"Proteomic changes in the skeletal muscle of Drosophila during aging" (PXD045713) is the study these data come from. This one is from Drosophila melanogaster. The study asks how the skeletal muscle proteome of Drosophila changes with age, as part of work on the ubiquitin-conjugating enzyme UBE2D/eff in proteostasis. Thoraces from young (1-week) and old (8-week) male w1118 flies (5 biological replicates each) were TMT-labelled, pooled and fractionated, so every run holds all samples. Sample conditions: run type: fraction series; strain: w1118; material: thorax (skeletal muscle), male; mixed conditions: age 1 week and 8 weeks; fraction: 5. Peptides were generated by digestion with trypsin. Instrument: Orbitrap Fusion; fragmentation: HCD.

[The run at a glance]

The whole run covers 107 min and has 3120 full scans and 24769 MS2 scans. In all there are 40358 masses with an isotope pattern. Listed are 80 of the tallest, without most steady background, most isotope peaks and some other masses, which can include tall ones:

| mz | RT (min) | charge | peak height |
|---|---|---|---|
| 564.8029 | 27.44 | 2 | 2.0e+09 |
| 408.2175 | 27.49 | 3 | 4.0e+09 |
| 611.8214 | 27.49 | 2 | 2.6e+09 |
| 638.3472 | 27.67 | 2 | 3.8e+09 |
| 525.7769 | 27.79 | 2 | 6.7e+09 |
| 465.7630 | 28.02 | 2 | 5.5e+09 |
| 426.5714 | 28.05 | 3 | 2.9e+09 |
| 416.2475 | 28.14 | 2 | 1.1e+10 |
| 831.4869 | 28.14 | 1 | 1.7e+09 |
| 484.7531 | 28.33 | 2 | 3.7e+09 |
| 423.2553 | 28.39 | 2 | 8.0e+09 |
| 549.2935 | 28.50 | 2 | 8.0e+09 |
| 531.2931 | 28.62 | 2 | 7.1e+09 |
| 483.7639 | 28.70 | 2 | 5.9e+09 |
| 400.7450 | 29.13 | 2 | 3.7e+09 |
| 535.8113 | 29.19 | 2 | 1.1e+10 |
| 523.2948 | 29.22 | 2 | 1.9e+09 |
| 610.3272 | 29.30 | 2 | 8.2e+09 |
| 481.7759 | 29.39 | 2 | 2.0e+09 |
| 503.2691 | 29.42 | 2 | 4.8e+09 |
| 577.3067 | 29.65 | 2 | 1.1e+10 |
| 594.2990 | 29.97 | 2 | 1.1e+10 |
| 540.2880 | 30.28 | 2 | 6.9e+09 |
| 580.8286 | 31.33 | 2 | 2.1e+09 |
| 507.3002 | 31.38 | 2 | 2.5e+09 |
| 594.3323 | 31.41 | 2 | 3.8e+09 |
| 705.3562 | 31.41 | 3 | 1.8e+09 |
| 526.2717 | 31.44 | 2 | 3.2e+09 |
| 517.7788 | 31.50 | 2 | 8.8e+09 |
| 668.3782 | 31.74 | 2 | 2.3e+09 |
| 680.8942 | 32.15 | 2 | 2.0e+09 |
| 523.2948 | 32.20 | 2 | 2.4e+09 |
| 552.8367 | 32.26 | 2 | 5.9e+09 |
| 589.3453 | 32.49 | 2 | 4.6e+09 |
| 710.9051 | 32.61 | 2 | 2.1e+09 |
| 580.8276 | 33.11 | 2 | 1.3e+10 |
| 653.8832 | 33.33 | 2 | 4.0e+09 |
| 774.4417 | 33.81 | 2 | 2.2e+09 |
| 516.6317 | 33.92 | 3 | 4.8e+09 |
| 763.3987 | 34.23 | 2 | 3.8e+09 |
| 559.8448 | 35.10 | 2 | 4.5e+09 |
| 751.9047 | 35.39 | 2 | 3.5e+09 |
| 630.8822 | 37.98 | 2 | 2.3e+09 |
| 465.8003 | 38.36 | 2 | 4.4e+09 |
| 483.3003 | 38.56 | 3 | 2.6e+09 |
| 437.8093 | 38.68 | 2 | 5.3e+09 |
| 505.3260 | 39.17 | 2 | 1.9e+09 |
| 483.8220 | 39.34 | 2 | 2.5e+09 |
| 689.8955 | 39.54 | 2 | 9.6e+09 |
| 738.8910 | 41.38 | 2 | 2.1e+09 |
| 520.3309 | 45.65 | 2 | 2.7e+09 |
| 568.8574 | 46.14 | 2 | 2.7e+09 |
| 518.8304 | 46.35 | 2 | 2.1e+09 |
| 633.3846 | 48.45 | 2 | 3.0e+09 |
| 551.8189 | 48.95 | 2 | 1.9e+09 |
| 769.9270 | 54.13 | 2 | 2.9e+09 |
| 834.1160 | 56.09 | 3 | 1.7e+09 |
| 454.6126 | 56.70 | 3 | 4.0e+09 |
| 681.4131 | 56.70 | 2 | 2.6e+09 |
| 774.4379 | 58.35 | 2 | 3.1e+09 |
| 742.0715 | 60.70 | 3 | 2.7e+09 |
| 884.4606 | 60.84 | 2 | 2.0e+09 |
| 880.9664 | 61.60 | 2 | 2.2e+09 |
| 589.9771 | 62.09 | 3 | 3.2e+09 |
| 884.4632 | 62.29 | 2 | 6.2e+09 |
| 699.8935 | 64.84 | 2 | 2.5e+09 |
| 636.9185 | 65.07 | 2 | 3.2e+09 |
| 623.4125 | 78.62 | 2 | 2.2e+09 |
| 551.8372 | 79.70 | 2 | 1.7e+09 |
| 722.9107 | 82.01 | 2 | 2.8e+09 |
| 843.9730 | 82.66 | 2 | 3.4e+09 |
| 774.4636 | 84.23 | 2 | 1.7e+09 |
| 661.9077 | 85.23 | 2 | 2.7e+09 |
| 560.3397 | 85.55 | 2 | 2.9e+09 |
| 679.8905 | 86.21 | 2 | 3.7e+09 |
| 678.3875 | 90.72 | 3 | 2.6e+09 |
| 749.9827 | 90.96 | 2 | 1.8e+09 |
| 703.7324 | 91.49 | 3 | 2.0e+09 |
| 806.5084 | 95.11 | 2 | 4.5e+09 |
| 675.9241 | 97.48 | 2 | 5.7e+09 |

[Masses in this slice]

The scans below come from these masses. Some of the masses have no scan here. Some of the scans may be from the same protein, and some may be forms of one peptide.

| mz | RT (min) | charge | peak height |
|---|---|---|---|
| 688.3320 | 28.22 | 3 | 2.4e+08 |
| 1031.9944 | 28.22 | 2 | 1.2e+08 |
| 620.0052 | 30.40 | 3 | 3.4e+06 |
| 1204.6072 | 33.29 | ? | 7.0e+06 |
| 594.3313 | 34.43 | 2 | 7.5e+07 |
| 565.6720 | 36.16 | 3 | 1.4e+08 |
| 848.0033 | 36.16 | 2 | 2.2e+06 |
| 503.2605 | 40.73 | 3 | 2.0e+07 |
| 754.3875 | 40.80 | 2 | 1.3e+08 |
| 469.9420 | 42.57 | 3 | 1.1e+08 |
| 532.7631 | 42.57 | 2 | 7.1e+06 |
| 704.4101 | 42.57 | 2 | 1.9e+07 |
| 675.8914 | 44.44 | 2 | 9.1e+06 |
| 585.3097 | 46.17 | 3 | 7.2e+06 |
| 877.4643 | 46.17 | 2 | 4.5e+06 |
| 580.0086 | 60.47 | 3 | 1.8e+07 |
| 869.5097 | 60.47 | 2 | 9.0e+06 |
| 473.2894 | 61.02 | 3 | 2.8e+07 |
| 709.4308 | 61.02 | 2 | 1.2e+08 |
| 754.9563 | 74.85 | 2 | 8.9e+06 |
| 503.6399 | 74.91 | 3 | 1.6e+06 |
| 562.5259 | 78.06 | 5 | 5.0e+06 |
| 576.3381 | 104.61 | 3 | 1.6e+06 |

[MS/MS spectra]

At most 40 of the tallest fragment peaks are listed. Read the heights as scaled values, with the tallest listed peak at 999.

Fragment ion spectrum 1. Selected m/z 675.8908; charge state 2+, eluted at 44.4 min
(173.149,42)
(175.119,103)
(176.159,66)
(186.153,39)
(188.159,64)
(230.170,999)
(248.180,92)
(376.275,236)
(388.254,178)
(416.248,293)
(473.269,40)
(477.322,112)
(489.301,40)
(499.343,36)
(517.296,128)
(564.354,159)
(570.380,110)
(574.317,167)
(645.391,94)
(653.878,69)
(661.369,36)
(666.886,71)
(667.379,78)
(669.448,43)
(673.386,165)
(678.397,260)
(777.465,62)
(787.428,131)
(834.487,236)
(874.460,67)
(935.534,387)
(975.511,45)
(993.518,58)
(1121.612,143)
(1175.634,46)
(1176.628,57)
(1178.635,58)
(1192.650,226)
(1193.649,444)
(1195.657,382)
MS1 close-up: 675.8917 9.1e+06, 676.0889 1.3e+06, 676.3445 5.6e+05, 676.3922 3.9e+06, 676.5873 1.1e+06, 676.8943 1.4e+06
Rank 1: [TMT6plex]-WTGVNSTK[TMT6plex], 0.99
Source protein: NADP-retinol dehydrogenase (Dmel\CG2065, Q7JYX2)
Fragment annotation:
(173.149,42) unknown
(175.119,103) unknown
(176.159,66) unknown
(186.153,39) unknown
(188.159,64) unknown
(230.170,999) cleaved tag
(248.180,92) unknown
(376.275,236) y(1)
(388.254,178) a(1)
(416.248,293) b(1)
(473.269,40) unknown
(477.322,112) y(2)
(489.301,40) a(2)
(499.343,36) unknown
(517.296,128) b(2)
(564.354,159) y(3)
(570.380,110) unknown
(574.317,167) b(3)
(645.391,94) a(4)
(653.878,69) unknown
(661.369,36) y(4)-NH3
(666.886,71) parent-H2O^2+
(667.379,78) parent-NH3^2+
(669.448,43) unknown
(673.386,165) b(4)
(678.397,260) y(4)
(777.465,62) y(5)
(787.428,131) b(5)
(834.487,236) y(6)
(874.460,67) b(6)
(935.534,387) y(7)
(975.511,45) b(7)
(993.518,58) unknown
(1121.612,143) unknown
(1175.634,46) unknown
(1176.628,57) unknown
(1178.635,58) unknown
(1192.650,226) unknown
(1193.649,444) unknown
(1195.657,382) unknown

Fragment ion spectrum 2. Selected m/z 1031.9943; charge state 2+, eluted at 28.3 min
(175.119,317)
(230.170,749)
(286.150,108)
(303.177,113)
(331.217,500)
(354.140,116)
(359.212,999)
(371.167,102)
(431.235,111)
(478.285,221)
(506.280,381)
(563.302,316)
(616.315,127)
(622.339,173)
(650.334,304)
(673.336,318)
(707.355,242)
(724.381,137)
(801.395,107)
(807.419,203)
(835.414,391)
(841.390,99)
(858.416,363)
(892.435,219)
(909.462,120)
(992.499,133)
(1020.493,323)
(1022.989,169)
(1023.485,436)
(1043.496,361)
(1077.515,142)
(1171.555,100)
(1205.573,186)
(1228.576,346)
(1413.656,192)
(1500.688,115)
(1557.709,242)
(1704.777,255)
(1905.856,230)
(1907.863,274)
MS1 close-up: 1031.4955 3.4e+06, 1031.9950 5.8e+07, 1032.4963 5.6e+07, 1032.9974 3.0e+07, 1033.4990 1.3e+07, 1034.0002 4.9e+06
Rank 1: [TMT6plex]-EFGSGQGQGQGQGGQQQR, 0.99
Source protein: LD07162p (vig, Q9V426)
Fragment annotation:
(175.119,317) y(1)
(230.170,749) cleaved tag
(286.150,108) y(2)-NH3
(303.177,113) y(2)
(331.217,500) a(1)
(354.140,116) unknown
(359.212,999) b(1)
(371.167,102) int. GQGQ
(431.235,111) y(3)
(478.285,221) a(2)
(506.280,381) b(2)
(563.302,316) b(3)
(616.315,127) y(5)
(622.339,173) a(4)
(650.334,304) b(4)
(673.336,318) y(6)
(707.355,242) b(5)
(724.381,137) unknown
(801.395,107) y(7)
(807.419,203) a(6)
(835.414,391) b(6)
(841.390,99) y(8)-NH3
(858.416,363) y(8)
(892.435,219) b(7)
(909.462,120) unknown
(992.499,133) a(8)
(1020.493,323) b(8)
(1022.989,169) parent-H2O^2+
(1023.485,436) parent-NH3^2+
(1043.496,361) y(10)
(1077.515,142) b(9)
(1171.555,100) y(11)
(1205.573,186) b(10)
(1228.576,346) y(12)
(1413.656,192) y(14)
(1500.688,115) y(15)
(1557.709,242) y(16)
(1704.777,255) y(17)
(1905.856,230) unknown
(1907.863,274) unknown

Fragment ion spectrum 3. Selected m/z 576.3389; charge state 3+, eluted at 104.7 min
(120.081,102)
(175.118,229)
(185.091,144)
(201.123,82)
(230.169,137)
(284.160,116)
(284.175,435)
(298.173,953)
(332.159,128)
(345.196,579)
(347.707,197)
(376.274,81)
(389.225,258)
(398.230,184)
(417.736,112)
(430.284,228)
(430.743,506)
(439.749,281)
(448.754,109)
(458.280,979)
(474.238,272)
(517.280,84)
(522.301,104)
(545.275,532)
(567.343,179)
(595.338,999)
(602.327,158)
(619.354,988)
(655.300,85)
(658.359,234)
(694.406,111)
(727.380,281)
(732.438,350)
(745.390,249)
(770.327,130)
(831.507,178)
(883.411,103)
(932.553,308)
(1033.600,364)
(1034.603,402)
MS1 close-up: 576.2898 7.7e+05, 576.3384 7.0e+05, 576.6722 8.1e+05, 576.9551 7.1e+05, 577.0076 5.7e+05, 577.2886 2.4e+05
Rank 1: [TMT6plex]-DIHVTTVLPSFLR, 0.99
Source protein: Short-chain dehydrogenase/reductase 3 (Dmel\CG13833, Q9VCS2)
Fragment annotation:
(120.081,102) imm. F
(175.118,229) y(1)
(185.091,144) int. PS
(201.123,82) int. VT
(230.169,137) cleaved tag
(284.160,116) unknown
(284.175,435) unknown
(298.173,953) b(3)^2+
(332.159,128) int. PSF
(345.196,579) b(1)
(347.707,197) b(4)^2+
(376.274,81) unknown
(389.225,258) b(5)-H2O^2+
(398.230,184) b(5)^2+
(417.736,112) unknown
(430.284,228) a(2)
(430.743,506) unknown
(439.749,281) b(6)-H2O^2+
(448.754,109) b(6)^2+
(458.280,979) b(2)
(474.238,272) unknown
(517.280,84) unknown
(522.301,104) y(4)
(545.275,532) unknown
(567.343,179) a(3)
(595.338,999) b(3)
(602.327,158) y(5)-NH3
(619.354,988) y(5)
(655.300,85) unknown
(658.359,234) unknown
(694.406,111) b(4)
(727.380,281) unknown
(732.438,350) y(6)
(745.390,249) unknown
(770.327,130) unknown
(831.507,178) y(7)
(883.411,103) unknown
(932.553,308) y(8)
(1033.600,364) y(9)
(1034.603,402) y(9) 13C

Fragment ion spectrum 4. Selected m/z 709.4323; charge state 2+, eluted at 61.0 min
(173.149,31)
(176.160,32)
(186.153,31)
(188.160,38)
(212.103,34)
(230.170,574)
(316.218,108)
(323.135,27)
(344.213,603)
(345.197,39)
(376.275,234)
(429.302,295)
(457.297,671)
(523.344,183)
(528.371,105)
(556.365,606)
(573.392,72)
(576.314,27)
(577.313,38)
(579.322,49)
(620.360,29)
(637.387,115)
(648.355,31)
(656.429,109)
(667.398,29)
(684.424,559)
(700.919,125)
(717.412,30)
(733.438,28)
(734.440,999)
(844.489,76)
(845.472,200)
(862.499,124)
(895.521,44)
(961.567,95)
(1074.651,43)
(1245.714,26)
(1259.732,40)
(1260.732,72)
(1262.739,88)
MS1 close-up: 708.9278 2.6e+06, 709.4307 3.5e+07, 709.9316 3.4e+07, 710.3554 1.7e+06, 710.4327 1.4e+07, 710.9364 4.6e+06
Rank 1: [TMT6plex]-NLVQPNFK[TMT6plex], 0.99
Source protein: Babos, isoform A (babos, Q9W258)
Fragment annotation:
(173.149,31) unknown
(176.160,32) unknown
(186.153,31) unknown
(188.160,38) unknown
(212.103,34) int. PN
(230.170,574) cleaved tag
(316.218,108) a(1)
(323.135,27) unknown
(344.213,603) b(1)
(345.197,39) unknown
(376.275,234) y(1)
(429.302,295) a(2)
(457.297,671) b(2)
(523.344,183) y(2)
(528.371,105) a(3)
(556.365,606) b(3)
(573.392,72) unknown
(576.314,27) unknown
(577.313,38) unknown
(579.322,49) unknown
(620.360,29) y(3)-NH3
(637.387,115) y(3)
(648.355,31) unknown
(656.429,109) a(4)
(667.398,29) b(4)-NH3
(684.424,559) b(4)
(700.919,125) parent-NH3^2+
(717.412,30) y(4)-NH3
(733.438,28) unknown
(734.440,999) y(4)
(844.489,76) unknown
(845.472,200) y(5)-NH3
(862.499,124) y(5)
(895.521,44) b(6)
(961.567,95) y(6)
(1074.651,43) y(7)
(1245.714,26) unknown
(1259.732,40) unknown
(1260.732,72) unknown
(1262.739,88) unknown

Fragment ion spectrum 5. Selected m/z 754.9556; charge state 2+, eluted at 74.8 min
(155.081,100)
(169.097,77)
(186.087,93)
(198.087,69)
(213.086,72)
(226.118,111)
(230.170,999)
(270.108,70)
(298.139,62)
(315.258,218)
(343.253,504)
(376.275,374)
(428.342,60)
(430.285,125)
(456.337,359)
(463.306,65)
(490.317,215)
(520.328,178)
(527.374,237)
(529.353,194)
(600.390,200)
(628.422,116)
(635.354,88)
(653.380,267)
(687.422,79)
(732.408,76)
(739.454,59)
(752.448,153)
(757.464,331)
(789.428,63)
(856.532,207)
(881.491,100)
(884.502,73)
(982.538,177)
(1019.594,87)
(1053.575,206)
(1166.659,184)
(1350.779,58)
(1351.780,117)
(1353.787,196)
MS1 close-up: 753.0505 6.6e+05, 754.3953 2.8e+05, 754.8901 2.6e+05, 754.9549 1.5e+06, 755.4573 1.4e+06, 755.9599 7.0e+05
Rank 1: [TMT6plex]-LLATEVYNK[TMT6plex], 0.99
Source protein: ATP-dependent RNA helicase SUV3 homolog, mitochondrial (Suv3, Q9VN03)
Fragment annotation:
(155.081,100) unknown
(169.097,77) unknown
(186.087,93) unknown
(198.087,69) unknown
(213.086,72) unknown
(226.118,111) unknown
(230.170,999) cleaved tag
(270.108,70) unknown
(298.139,62) unknown
(315.258,218) a(1)
(343.253,504) b(1)
(376.275,374) y(1)
(428.342,60) a(2)
(430.285,125) unknown
(456.337,359) b(2)
(463.306,65) unknown
(490.317,215) y(2)
(520.328,178) unknown
(527.374,237) b(3)
(529.353,194) unknown
(600.390,200) unknown
(628.422,116) b(4)
(635.354,88) unknown
(653.380,267) y(3)
(687.422,79) unknown
(732.408,76) unknown
(739.454,59) b(5)-H2O
(752.448,153) y(4)
(757.464,331) b(5)
(789.428,63) unknown
(856.532,207) b(6)
(881.491,100) y(5)
(884.502,73) unknown
(982.538,177) y(6)
(1019.594,87) b(7)
(1053.575,206) y(7)
(1166.659,184) y(8)
(1350.779,58) unknown
(1351.780,117) unknown
(1353.787,196) unknown

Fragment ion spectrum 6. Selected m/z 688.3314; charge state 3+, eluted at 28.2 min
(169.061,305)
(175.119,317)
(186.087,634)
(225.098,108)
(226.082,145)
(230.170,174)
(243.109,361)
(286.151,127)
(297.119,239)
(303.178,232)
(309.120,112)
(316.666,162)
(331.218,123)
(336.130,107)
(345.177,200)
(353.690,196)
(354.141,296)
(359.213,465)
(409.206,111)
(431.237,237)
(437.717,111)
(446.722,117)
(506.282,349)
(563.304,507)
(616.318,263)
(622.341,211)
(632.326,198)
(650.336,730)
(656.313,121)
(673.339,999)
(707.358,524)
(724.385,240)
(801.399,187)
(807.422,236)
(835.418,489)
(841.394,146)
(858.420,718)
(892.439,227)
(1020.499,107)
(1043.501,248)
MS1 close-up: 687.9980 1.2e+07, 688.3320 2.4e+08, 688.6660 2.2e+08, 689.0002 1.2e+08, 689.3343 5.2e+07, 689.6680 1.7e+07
The same neutral mass as scan 2, in a different charge state and at about the same time. Shared peaks include scan 2's y(1), y(2), y(3), y(5), y(6), y(7), y(8) and y(10).
Rank 1: [TMT6plex]-EFGSGQGQGQGQGGQQQR, 0.99
Source protein: LD07162p (vig, Q9V426)
Fragment annotation:
(169.061,305) unknown
(175.119,317) y(1)
(186.087,634) int. GQ
(225.098,108) unknown
(226.082,145) unknown
(230.170,174) cleaved tag
(243.109,361) int. GQG
(286.151,127) y(2)-NH3
(297.119,239) unknown
(303.178,232) y(2)
(309.120,112) unknown
(316.666,162) unknown
(331.218,123) a(1)
(336.130,107) unknown
(345.177,200) unknown
(353.690,196) unknown
(354.141,296) unknown
(359.213,465) b(1)
(409.206,111) unknown
(431.237,237) y(3)
(437.717,111) unknown
(446.722,117) unknown
(506.282,349) b(2)
(563.304,507) b(3)
(616.318,263) y(5)
(622.341,211) a(4)
(632.326,198) b(4)-H2O
(650.336,730) b(4)
(656.313,121) y(6)-NH3
(673.339,999) y(6)
(707.358,524) b(5)
(724.385,240) unknown
(801.399,187) y(7)
(807.422,236) a(6)
(835.418,489) b(6)
(841.394,146) y(8)-NH3
(858.420,718) y(8)
(892.439,227) b(7)
(1020.499,107) b(8)
(1043.501,248) y(10)

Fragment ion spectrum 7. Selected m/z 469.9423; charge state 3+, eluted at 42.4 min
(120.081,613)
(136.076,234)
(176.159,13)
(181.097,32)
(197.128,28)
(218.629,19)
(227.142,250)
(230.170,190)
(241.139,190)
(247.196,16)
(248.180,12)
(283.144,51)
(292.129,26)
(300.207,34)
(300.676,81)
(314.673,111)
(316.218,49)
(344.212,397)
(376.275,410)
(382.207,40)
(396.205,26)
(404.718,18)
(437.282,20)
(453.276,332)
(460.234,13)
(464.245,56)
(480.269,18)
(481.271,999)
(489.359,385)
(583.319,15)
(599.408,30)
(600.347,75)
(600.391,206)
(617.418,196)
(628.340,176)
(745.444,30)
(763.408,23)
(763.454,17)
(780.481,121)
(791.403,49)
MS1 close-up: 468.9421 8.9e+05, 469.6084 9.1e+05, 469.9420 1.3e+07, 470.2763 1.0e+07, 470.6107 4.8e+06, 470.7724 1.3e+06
Rank 1: [TMT6plex]-NHFYQLK[TMT6plex], 0.99
Source protein: Carnitine O-Acetyl-Transferase, isoform A (CRAT, Q9VI16)
Fragment annotation:
(120.081,613) imm. F
(136.076,234) imm. Y
(176.159,13) unknown
(181.097,32) unknown
(197.128,28) unknown
(218.629,19) unknown
(227.142,250) unknown
(230.170,190) cleaved tag
(241.139,190) b(2)^2+
(247.196,16) unknown
(248.180,12) unknown
(283.144,51) unknown
(292.129,26) int. YQ
(300.207,34) unknown
(300.676,81) unknown
(314.673,111) b(3)^2+
(316.218,49) a(1)
(344.212,397) b(1)
(376.275,410) y(1)
(382.207,40) unknown
(396.205,26) b(4)^2+
(404.718,18) unknown
(437.282,20) unknown
(453.276,332) a(2)
(460.234,13) b(5)^2+
(464.245,56) b(2)-NH3
(480.269,18) unknown
(481.271,999) b(2)
(489.359,385) y(2)
(583.319,15) unknown
(599.408,30) y(3)-H2O
(600.347,75) a(3)
(600.391,206) y(3)-NH3
(617.418,196) y(3)
(628.340,176) b(3)
(745.444,30) unknown
(763.408,23) a(4)
(763.454,17) y(4)-NH3
(780.481,121) y(4)
(791.403,49) b(4)

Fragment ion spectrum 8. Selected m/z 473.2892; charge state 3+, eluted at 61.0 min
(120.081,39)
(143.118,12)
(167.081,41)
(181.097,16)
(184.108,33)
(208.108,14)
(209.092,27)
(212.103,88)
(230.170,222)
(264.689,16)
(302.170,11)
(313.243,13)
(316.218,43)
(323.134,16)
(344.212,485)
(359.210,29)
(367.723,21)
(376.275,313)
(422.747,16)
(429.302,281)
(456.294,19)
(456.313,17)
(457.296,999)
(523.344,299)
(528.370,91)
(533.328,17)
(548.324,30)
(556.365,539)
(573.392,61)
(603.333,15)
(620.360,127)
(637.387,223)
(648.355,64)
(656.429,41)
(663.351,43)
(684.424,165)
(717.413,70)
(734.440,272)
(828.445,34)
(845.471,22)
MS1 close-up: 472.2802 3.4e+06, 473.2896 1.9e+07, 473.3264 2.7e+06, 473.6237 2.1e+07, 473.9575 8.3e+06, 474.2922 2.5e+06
The same neutral mass as scan 4, in a different charge state and at about the same time. The peaks in common include that scan's b(1), b(2), b(3), b(4), y(1), y(2), y(3) and y(4).
Rank 1: [TMT6plex]-NLVQPNFK[TMT6plex], 0.99
Source protein: Babos, isoform A (babos, Q9W258)
Fragment annotation:
(120.081,39) imm. F
(143.118,12) unknown
(167.081,41) unknown
(181.097,16) unknown
(184.108,33) int. PN-CO
(208.108,14) unknown
(209.092,27) unknown
(212.103,88) int. PN
(230.170,222) cleaved tag
(264.689,16) unknown
(302.170,11) unknown
(313.243,13) unknown
(316.218,43) a(1)
(323.134,16) unknown
(344.212,485) b(1)
(359.210,29) y(4)-NH3^2+
(367.723,21) y(4)^2+
(376.275,313) y(1)
(422.747,16) unknown
(429.302,281) a(2)
(456.294,19) unknown
(456.313,17) unknown
(457.296,999) b(2)
(523.344,299) y(2)
(528.370,91) a(3)
(533.328,17) unknown
(548.324,30) unknown
(556.365,539) b(3)
(573.392,61) unknown
(603.333,15) unknown
(620.360,127) y(3)-NH3
(637.387,223) y(3)
(648.355,64) unknown
(656.429,41) a(4)
(663.351,43) unknown
(684.424,165) b(4)
(717.413,70) y(4)-NH3
(734.440,272) y(4)
(828.445,34) unknown
(845.471,22) y(5)-NH3

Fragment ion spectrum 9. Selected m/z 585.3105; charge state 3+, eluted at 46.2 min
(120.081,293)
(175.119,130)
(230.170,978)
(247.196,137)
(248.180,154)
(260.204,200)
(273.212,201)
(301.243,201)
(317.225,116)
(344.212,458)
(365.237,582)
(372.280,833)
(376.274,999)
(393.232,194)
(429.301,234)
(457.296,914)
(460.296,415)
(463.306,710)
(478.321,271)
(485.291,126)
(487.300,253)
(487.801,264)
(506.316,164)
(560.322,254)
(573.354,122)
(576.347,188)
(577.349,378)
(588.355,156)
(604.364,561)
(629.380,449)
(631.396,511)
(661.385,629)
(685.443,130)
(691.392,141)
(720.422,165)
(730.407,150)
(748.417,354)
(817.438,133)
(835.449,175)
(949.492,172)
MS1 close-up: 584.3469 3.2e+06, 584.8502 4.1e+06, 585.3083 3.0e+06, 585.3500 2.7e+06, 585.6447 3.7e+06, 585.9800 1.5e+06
Rank 1: [TMT6plex]-NLFGSSNNNNSK[TMT6plex], 0.99
Source protein: AT01533p (Tmem214, Q9VKM7)
Fragment annotation:
(120.081,293) imm. F
(175.119,130) unknown
(230.170,978) cleaved tag
(247.196,137) unknown
(248.180,154) unknown
(260.204,200) unknown
(273.212,201) unknown
(301.243,201) unknown
(317.225,116) unknown
(344.212,458) b(1)
(365.237,582) unknown
(372.280,833) unknown
(376.274,999) y(1)
(393.232,194) unknown
(429.301,234) a(2)
(457.296,914) b(2)
(460.296,415) unknown
(463.306,710) y(2)
(478.321,271) unknown
(485.291,126) unknown
(487.300,253) unknown
(487.801,264) unknown
(506.316,164) unknown
(560.322,254) y(3)-NH3
(573.354,122) unknown
(576.347,188) unknown
(577.349,378) y(3)
(588.355,156) unknown
(604.364,561) b(3)
(629.380,449) unknown
(631.396,511) unknown
(661.385,629) b(4)
(685.443,130) unknown
(691.392,141) y(4)
(720.422,165) a(5)
(730.407,150) b(5)-H2O
(748.417,354) b(5)
(817.438,133) b(6)-H2O
(835.449,175) b(6)
(949.492,172) b(7)

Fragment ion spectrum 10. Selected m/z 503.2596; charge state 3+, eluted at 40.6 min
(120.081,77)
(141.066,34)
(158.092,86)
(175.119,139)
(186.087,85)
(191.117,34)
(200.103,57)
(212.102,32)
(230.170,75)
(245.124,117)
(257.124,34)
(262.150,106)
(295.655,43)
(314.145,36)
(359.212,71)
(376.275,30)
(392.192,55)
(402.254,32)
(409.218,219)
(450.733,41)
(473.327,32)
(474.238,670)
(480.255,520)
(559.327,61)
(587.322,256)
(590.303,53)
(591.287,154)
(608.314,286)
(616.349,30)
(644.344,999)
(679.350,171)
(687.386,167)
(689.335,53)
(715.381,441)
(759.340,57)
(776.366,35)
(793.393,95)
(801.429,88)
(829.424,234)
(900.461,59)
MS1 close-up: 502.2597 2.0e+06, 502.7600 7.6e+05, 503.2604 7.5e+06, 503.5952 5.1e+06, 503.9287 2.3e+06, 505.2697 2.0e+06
Rank 1: [TMT6plex]-EDLGANAQAFSR, 0.99
Source protein: GH25683p (Dmel\CG4239, Q9VXG9)
Fragment annotation:
(120.081,77) imm. F
(141.066,34) unknown
(158.092,86) y(1)-NH3
(175.119,139) y(1)
(186.087,85) int. AN
(191.117,34) unknown
(200.103,57) int. AQ
(212.102,32) unknown
(230.170,75) cleaved tag
(245.124,117) y(2)-NH3
(257.124,34) int. ANA
(262.150,106) y(2)
(295.655,43) y(5)-H2O^2+
(314.145,36) int. NAQ
(359.212,71) b(1)
(376.275,30) unknown
(392.192,55) y(3)-NH3
(402.254,32) unknown
(409.218,219) y(3)
(450.733,41) unknown
(473.327,32) unknown
(474.238,670) b(2)
(480.255,520) y(4)
(559.327,61) a(3)
(587.322,256) b(3)
(590.303,53) y(5)-H2O
(591.287,154) y(5)-NH3
(608.314,286) y(5)
(616.349,30) a(4)
(644.344,999) b(4)
(679.350,171) y(6)
(687.386,167) a(5)
(689.335,53) unknown
(715.381,441) b(5)
(759.340,57) unknown
(776.366,35) y(7)-NH3
(793.393,95) y(7)
(801.429,88) a(6)
(829.424,234) b(6)
(900.461,59) b(7)

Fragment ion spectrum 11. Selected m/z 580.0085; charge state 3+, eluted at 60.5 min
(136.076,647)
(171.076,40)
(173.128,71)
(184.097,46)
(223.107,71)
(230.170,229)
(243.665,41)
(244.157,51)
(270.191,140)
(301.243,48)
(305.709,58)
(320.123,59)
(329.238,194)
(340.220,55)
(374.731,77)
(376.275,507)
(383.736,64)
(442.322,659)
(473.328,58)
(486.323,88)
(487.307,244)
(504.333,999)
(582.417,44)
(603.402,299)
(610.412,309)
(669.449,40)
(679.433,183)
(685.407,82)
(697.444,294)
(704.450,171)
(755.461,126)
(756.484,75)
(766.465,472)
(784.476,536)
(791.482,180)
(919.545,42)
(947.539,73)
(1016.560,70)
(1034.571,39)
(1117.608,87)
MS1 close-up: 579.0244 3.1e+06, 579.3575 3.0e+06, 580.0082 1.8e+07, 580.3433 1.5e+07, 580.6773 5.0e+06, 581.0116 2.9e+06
Rank 1: [TMT6plex]-VLPASSYSTVQK[TMT6plex], 0.99
Source protein: Carnitine O-Acetyl-Transferase, isoform A (CRAT, Q9VI16)
Fragment annotation:
(136.076,647) imm. Y
(171.076,40) unknown
(173.128,71) unknown
(184.097,46) unknown
(223.107,71) unknown
(230.170,229) cleaved tag
(243.665,41) unknown
(244.157,51) y(2)-NH3^2+
(270.191,140) unknown
(301.243,48) a(1)
(305.709,58) unknown
(320.123,59) unknown
(329.238,194) b(1)
(340.220,55) unknown
(374.731,77) unknown
(376.275,507) y(1)
(383.736,64) unknown
(442.322,659) b(2)
(473.328,58) unknown
(486.323,88) y(2)-H2O
(487.307,244) y(2)-NH3
(504.333,999) y(2)
(582.417,44) a(4)
(603.402,299) y(3)
(610.412,309) b(4)
(669.449,40) a(5)
(679.433,183) b(5)-H2O
(685.407,82) unknown
(697.444,294) b(5)
(704.450,171) y(4)
(755.461,126) unknown
(756.484,75) a(6)
(766.465,472) b(6)-H2O
(784.476,536) b(6)
(791.482,180) y(5)
(919.545,42) a(7)
(947.539,73) b(7)
(1016.560,70) b(8)-H2O
(1034.571,39) b(8)
(1117.608,87) b(9)-H2O

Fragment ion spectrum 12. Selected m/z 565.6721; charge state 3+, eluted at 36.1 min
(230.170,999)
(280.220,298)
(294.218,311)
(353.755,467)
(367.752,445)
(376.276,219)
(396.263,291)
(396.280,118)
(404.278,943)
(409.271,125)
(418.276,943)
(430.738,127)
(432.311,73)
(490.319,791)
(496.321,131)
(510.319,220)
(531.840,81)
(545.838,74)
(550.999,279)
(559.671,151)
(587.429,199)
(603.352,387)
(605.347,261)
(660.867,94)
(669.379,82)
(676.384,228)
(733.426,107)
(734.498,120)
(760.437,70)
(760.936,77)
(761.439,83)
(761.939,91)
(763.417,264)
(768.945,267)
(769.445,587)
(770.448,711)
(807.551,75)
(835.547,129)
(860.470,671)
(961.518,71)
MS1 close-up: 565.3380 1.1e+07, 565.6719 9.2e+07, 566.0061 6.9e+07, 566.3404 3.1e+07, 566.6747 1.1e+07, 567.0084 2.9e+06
Rank 1: [TMT6plex]-K[TMT6plex]FTPSADNK[TMT6plex], 0.99
Source protein: LD07162p (vig, Q9V426)
Fragment annotation:
(230.170,999) cleaved tag
(280.220,298) unknown
(294.218,311) b(1)^2+
(353.755,467) unknown
(367.752,445) b(2)^2+
(376.276,219) y(1)
(396.263,291) unknown
(396.280,118) unknown
(404.278,943) unknown
(409.271,125) b(3)-H2O^2+
(418.276,943) b(3)^2+
(430.738,127) y(6)^2+
(432.311,73) unknown
(490.319,791) y(2)
(496.321,131) unknown
(510.319,220) b(5)^2+
(531.840,81) unknown
(545.838,74) b(6)^2+
(550.999,279) unknown
(559.671,151) parent-H2O^3+
(587.429,199) b(1)
(603.352,387) b(7)^2+
(605.347,261) y(3)
(660.867,94) unknown
(669.379,82) unknown
(676.384,228) y(4)
(733.426,107) unknown
(734.498,120) b(2)
(760.437,70) unknown
(760.936,77) unknown
(761.439,83) unknown
(761.939,91) unknown
(763.417,264) y(5)
(768.945,267) unknown
(769.445,587) unknown
(770.448,711) unknown
(807.551,75) a(3)
(835.547,129) b(3)
(860.470,671) y(6)
(961.518,71) y(7)

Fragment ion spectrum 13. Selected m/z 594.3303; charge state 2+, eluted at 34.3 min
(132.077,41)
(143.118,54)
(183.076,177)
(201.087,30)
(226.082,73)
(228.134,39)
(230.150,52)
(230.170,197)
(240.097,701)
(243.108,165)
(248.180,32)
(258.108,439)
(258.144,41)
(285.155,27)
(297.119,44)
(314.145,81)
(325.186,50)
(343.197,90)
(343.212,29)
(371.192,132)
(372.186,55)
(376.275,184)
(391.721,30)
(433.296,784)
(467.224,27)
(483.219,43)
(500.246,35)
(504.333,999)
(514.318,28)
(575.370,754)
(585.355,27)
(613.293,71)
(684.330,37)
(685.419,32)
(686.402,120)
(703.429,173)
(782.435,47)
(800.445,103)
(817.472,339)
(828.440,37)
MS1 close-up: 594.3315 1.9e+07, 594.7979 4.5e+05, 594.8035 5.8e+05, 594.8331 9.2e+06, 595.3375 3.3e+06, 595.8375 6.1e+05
Rank 1: [Acetyl]-ASGINQAAGK[TMT6plex], 0.99
Source protein: Serine/threonine-protein phosphatase 2A activator (Ptpa, Q9VQQ0)
Fragment annotation:
(132.077,41) unknown
(143.118,54) unknown
(183.076,177) b(2)-H2O
(201.087,30) b(2)
(226.082,73) unknown
(228.134,39) int. IN
(230.150,52) unknown
(230.170,197) cleaved tag
(240.097,701) b(3)-H2O
(243.108,165) int. NQ
(248.180,32) unknown
(258.108,439) b(3)
(258.144,41) int. SGI
(285.155,27) int. GIN
(297.119,44) unknown
(314.145,81) int. NQA
(325.186,50) unknown
(343.197,90) a(4)
(343.212,29) unknown
(371.192,132) b(4)
(372.186,55) int. SGIN
(376.275,184) y(1)
(391.721,30) unknown
(433.296,784) y(2)
(467.224,27) b(5)-H2O
(483.219,43) unknown
(500.246,35) unknown
(504.333,999) y(3)
(514.318,28) unknown
(575.370,754) y(4)
(585.355,27) unknown
(613.293,71) b(6)
(684.330,37) b(7)
(685.419,32) unknown
(686.402,120) y(5)-NH3
(703.429,173) y(5)
(782.435,47) unknown
(800.445,103) y(6)-NH3
(817.472,339) y(6)
(828.440,37) unknown

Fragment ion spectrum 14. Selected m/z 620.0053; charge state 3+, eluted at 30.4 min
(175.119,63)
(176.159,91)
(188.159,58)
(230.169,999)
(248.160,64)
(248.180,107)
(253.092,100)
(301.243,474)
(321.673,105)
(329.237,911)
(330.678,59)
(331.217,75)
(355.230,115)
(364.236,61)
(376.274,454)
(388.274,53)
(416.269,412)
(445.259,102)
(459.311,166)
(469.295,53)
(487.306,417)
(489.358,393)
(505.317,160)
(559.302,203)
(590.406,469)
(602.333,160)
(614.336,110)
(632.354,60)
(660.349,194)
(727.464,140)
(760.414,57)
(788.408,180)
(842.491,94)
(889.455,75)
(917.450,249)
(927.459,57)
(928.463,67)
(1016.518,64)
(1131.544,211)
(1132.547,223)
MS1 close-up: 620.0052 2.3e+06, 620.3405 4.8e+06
Rank 1: [TMT6plex]-TNNTQEVDHTIK[TMT6plex], 0.99
Source protein: U3 small nucleolar RNA-associated protein 15 homolog (EG:25E8.3, O46069)
Fragment annotation:
(175.119,63) unknown
(176.159,91) unknown
(188.159,58) unknown
(230.169,999) cleaved tag
(248.160,64) unknown
(248.180,107) unknown
(253.092,100) unknown
(301.243,474) unknown
(321.673,105) unknown
(329.237,911) unknown
(330.678,59) unknown
(331.217,75) b(1)
(355.230,115) y(4)-H2O^2+
(364.236,61) y(4)^2+
(376.274,454) y(1)
(388.274,53) unknown
(416.269,412) unknown
(445.259,102) b(2)
(459.311,166) unknown
(469.295,53) unknown
(487.306,417) unknown
(489.358,393) y(2)
(505.317,160) unknown
(559.302,203) b(3)
(590.406,469) y(3)
(602.333,160) unknown
(614.336,110) unknown
(632.354,60) a(4)
(660.349,194) b(4)
(727.464,140) y(4)
(760.414,57) a(5)
(788.408,180) b(5)
(842.491,94) y(5)
(889.455,75) a(6)
(917.450,249) b(6)
(927.459,57) unknown
(928.463,67) unknown
(1016.518,64) b(7)
(1131.544,211) b(8)
(1132.547,223) b(8) 13C

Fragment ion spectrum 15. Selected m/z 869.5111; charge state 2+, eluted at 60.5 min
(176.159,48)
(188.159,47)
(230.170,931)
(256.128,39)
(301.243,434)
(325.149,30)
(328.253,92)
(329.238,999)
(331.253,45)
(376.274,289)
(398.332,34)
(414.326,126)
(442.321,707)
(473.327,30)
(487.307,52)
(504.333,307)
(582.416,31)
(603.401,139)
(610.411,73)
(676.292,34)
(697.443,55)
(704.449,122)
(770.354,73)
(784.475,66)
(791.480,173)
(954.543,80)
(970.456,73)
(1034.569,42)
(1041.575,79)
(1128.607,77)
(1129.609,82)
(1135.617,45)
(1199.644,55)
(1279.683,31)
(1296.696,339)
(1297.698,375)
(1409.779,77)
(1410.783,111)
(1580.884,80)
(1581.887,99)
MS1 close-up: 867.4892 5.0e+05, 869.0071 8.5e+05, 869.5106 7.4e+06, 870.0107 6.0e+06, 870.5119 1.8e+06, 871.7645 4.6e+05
Same neutral mass as scan 11, in a different charge state and at about the same time. Shared peaks include that scan's b(5), b(6), b(8), y(1), y(2), y(3), y(4) and y(5).
Rank 1: [TMT6plex]-VLPASSYSTVQK[TMT6plex], 0.99
Source protein: Carnitine O-Acetyl-Transferase, isoform A (CRAT, Q9VI16)
Fragment annotation:
(176.159,48) unknown
(188.159,47) unknown
(230.170,931) cleaved tag
(256.128,39) int. PAS
(301.243,434) a(1)
(325.149,30) unknown
(328.253,92) unknown
(329.238,999) b(1)
(331.253,45) unknown
(376.274,289) y(1)
(398.332,34) unknown
(414.326,126) a(2)
(442.321,707) b(2)
(473.327,30) unknown
(487.307,52) y(2)-NH3
(504.333,307) y(2)
(582.416,31) a(4)
(603.401,139) y(3)
(610.411,73) b(4)
(676.292,34) unknown
(697.443,55) b(5)
(704.449,122) y(4)
(770.354,73) unknown
(784.475,66) b(6)
(791.480,173) y(5)
(954.543,80) y(6)
(970.456,73) unknown
(1034.569,42) b(8)
(1041.575,79) y(7)
(1128.607,77) y(8)
(1129.609,82) y(8) 13C
(1135.617,45) b(9)
(1199.644,55) y(9)
(1279.683,31) unknown
(1296.696,339) y(10)
(1297.698,375) y(10) 13C
(1409.779,77) y(11)
(1410.783,111) y(11) 13C
(1580.884,80) unknown
(1581.887,99) unknown

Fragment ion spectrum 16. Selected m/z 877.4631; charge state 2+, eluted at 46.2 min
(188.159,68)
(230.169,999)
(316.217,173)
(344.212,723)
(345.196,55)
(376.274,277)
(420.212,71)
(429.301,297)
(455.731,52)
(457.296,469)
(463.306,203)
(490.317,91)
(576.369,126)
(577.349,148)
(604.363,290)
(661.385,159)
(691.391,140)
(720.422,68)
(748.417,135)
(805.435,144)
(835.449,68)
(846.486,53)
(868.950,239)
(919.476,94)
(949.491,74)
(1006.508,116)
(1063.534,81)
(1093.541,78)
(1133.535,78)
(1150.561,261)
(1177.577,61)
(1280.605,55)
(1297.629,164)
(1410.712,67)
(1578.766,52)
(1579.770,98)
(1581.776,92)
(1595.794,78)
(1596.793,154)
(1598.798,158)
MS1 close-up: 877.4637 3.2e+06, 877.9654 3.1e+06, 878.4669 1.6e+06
The same neutral mass as scan 9, at another charge and at about the same time. Recurring here: that scan's b(4), b(5), b(6), b(7), y(1), y(2), y(3) and y(4).
Rank 1: [TMT6plex]-NLFGSSNNNNSK[TMT6plex], 0.99
Source protein: AT01533p (Tmem214, Q9VKM7)
Fragment annotation:
(188.159,68) unknown
(230.169,999) cleaved tag
(316.217,173) a(1)
(344.212,723) b(1)
(345.196,55) unknown
(376.274,277) y(1)
(420.212,71) unknown
(429.301,297) a(2)
(455.731,52) unknown
(457.296,469) b(2)
(463.306,203) y(2)
(490.317,91) unknown
(576.369,126) a(3)
(577.349,148) y(3)
(604.363,290) b(3)
(661.385,159) b(4)
(691.391,140) y(4)
(720.422,68) a(5)
(748.417,135) b(5)
(805.435,144) y(5)
(835.449,68) b(6)
(846.486,53) unknown
(868.950,239) parent-NH3^2+
(919.476,94) y(6)
(949.491,74) b(7)
(1006.508,116) y(7)
(1063.534,81) b(8)
(1093.541,78) y(8)
(1133.535,78) y(9)-NH3
(1150.561,261) y(9)
(1177.577,61) b(9)
(1280.605,55) y(10)-NH3
(1297.629,164) y(10)
(1410.712,67) y(11)
(1578.766,52) unknown
(1579.770,98) unknown
(1581.776,92) unknown
(1595.794,78) unknown
(1596.793,154) unknown
(1598.798,158) unknown

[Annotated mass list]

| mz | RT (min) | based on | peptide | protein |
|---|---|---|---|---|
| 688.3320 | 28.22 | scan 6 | [TMT6plex]-EFGSGQGQGQGQGGQQQR | vig |
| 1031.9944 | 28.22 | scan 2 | [TMT6plex]-EFGSGQGQGQGQGGQQQR | vig |
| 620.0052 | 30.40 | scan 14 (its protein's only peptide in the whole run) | [TMT6plex]-TNNTQEVDHTIK[TMT6plex] | EG:25E8.3 (rests on one peptide) |
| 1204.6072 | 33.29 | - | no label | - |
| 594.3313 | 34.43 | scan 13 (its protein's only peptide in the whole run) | [Acetyl]-ASGINQAAGK[TMT6plex] | Ptpa (rests on one peptide) |
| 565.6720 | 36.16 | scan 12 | [TMT6plex]-K[TMT6plex]FTPSADNK[TMT6plex] | vig |
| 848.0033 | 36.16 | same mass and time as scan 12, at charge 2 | [TMT6plex]-K[TMT6plex]FTPSADNK[TMT6plex] | vig |
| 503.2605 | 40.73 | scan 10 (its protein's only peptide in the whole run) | [TMT6plex]-EDLGANAQAFSR | GH25683p (Q9VXG9) (rests on one peptide) |
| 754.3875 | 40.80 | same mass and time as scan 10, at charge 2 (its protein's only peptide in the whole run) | [TMT6plex]-EDLGANAQAFSR | GH25683p (Q9VXG9) (rests on one peptide) |
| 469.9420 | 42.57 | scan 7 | [TMT6plex]-NHFYQLK[TMT6plex] | CRAT |
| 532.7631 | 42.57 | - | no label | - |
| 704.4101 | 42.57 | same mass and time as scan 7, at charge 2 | [TMT6plex]-NHFYQLK[TMT6plex] | CRAT |
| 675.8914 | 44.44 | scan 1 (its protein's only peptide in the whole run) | [TMT6plex]-WTGVNSTK[TMT6plex] | NADP-retinol dehydrogenase (Q7JYX2) (rests on one peptide) |
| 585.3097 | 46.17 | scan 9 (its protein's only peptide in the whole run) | [TMT6plex]-NLFGSSNNNNSK[TMT6plex] | Tmem214 (rests on one peptide) |
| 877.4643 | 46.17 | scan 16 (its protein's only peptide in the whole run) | [TMT6plex]-NLFGSSNNNNSK[TMT6plex] | Tmem214 (rests on one peptide) |
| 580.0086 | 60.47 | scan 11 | [TMT6plex]-VLPASSYSTVQK[TMT6plex] | CRAT |
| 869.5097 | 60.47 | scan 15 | [TMT6plex]-VLPASSYSTVQK[TMT6plex] | CRAT |
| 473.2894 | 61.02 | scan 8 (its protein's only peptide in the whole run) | [TMT6plex]-NLVQPNFK[TMT6plex] | babos (rests on one peptide) |
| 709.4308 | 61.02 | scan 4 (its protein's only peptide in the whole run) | [TMT6plex]-NLVQPNFK[TMT6plex] | babos (rests on one peptide) |
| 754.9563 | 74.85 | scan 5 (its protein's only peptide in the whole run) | [TMT6plex]-LLATEVYNK[TMT6plex] | Suv3 (rests on one peptide) |
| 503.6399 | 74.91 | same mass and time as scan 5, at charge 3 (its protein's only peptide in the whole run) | [TMT6plex]-LLATEVYNK[TMT6plex] | Suv3 (rests on one peptide) |
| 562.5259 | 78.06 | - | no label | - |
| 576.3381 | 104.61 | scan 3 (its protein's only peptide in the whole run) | [TMT6plex]-DIHVTTVLPSFLR | Short-chain dehydrogenase/reductase 3 (Q9VCS2) (rests on one peptide) |

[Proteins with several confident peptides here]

- Scans 2, 6 and 12: 2 peptides of LD07162p (vig, Q9V426). These scans cover residues 99-107 and 136-153 of its 490 residues.
- Scans 7, 11 and 15: 2 peptides of Carnitine O-Acetyl-Transferase, isoform A (CRAT, Q9VI16). These scans cover residues 54-65 and 242-248 of its 662 residues.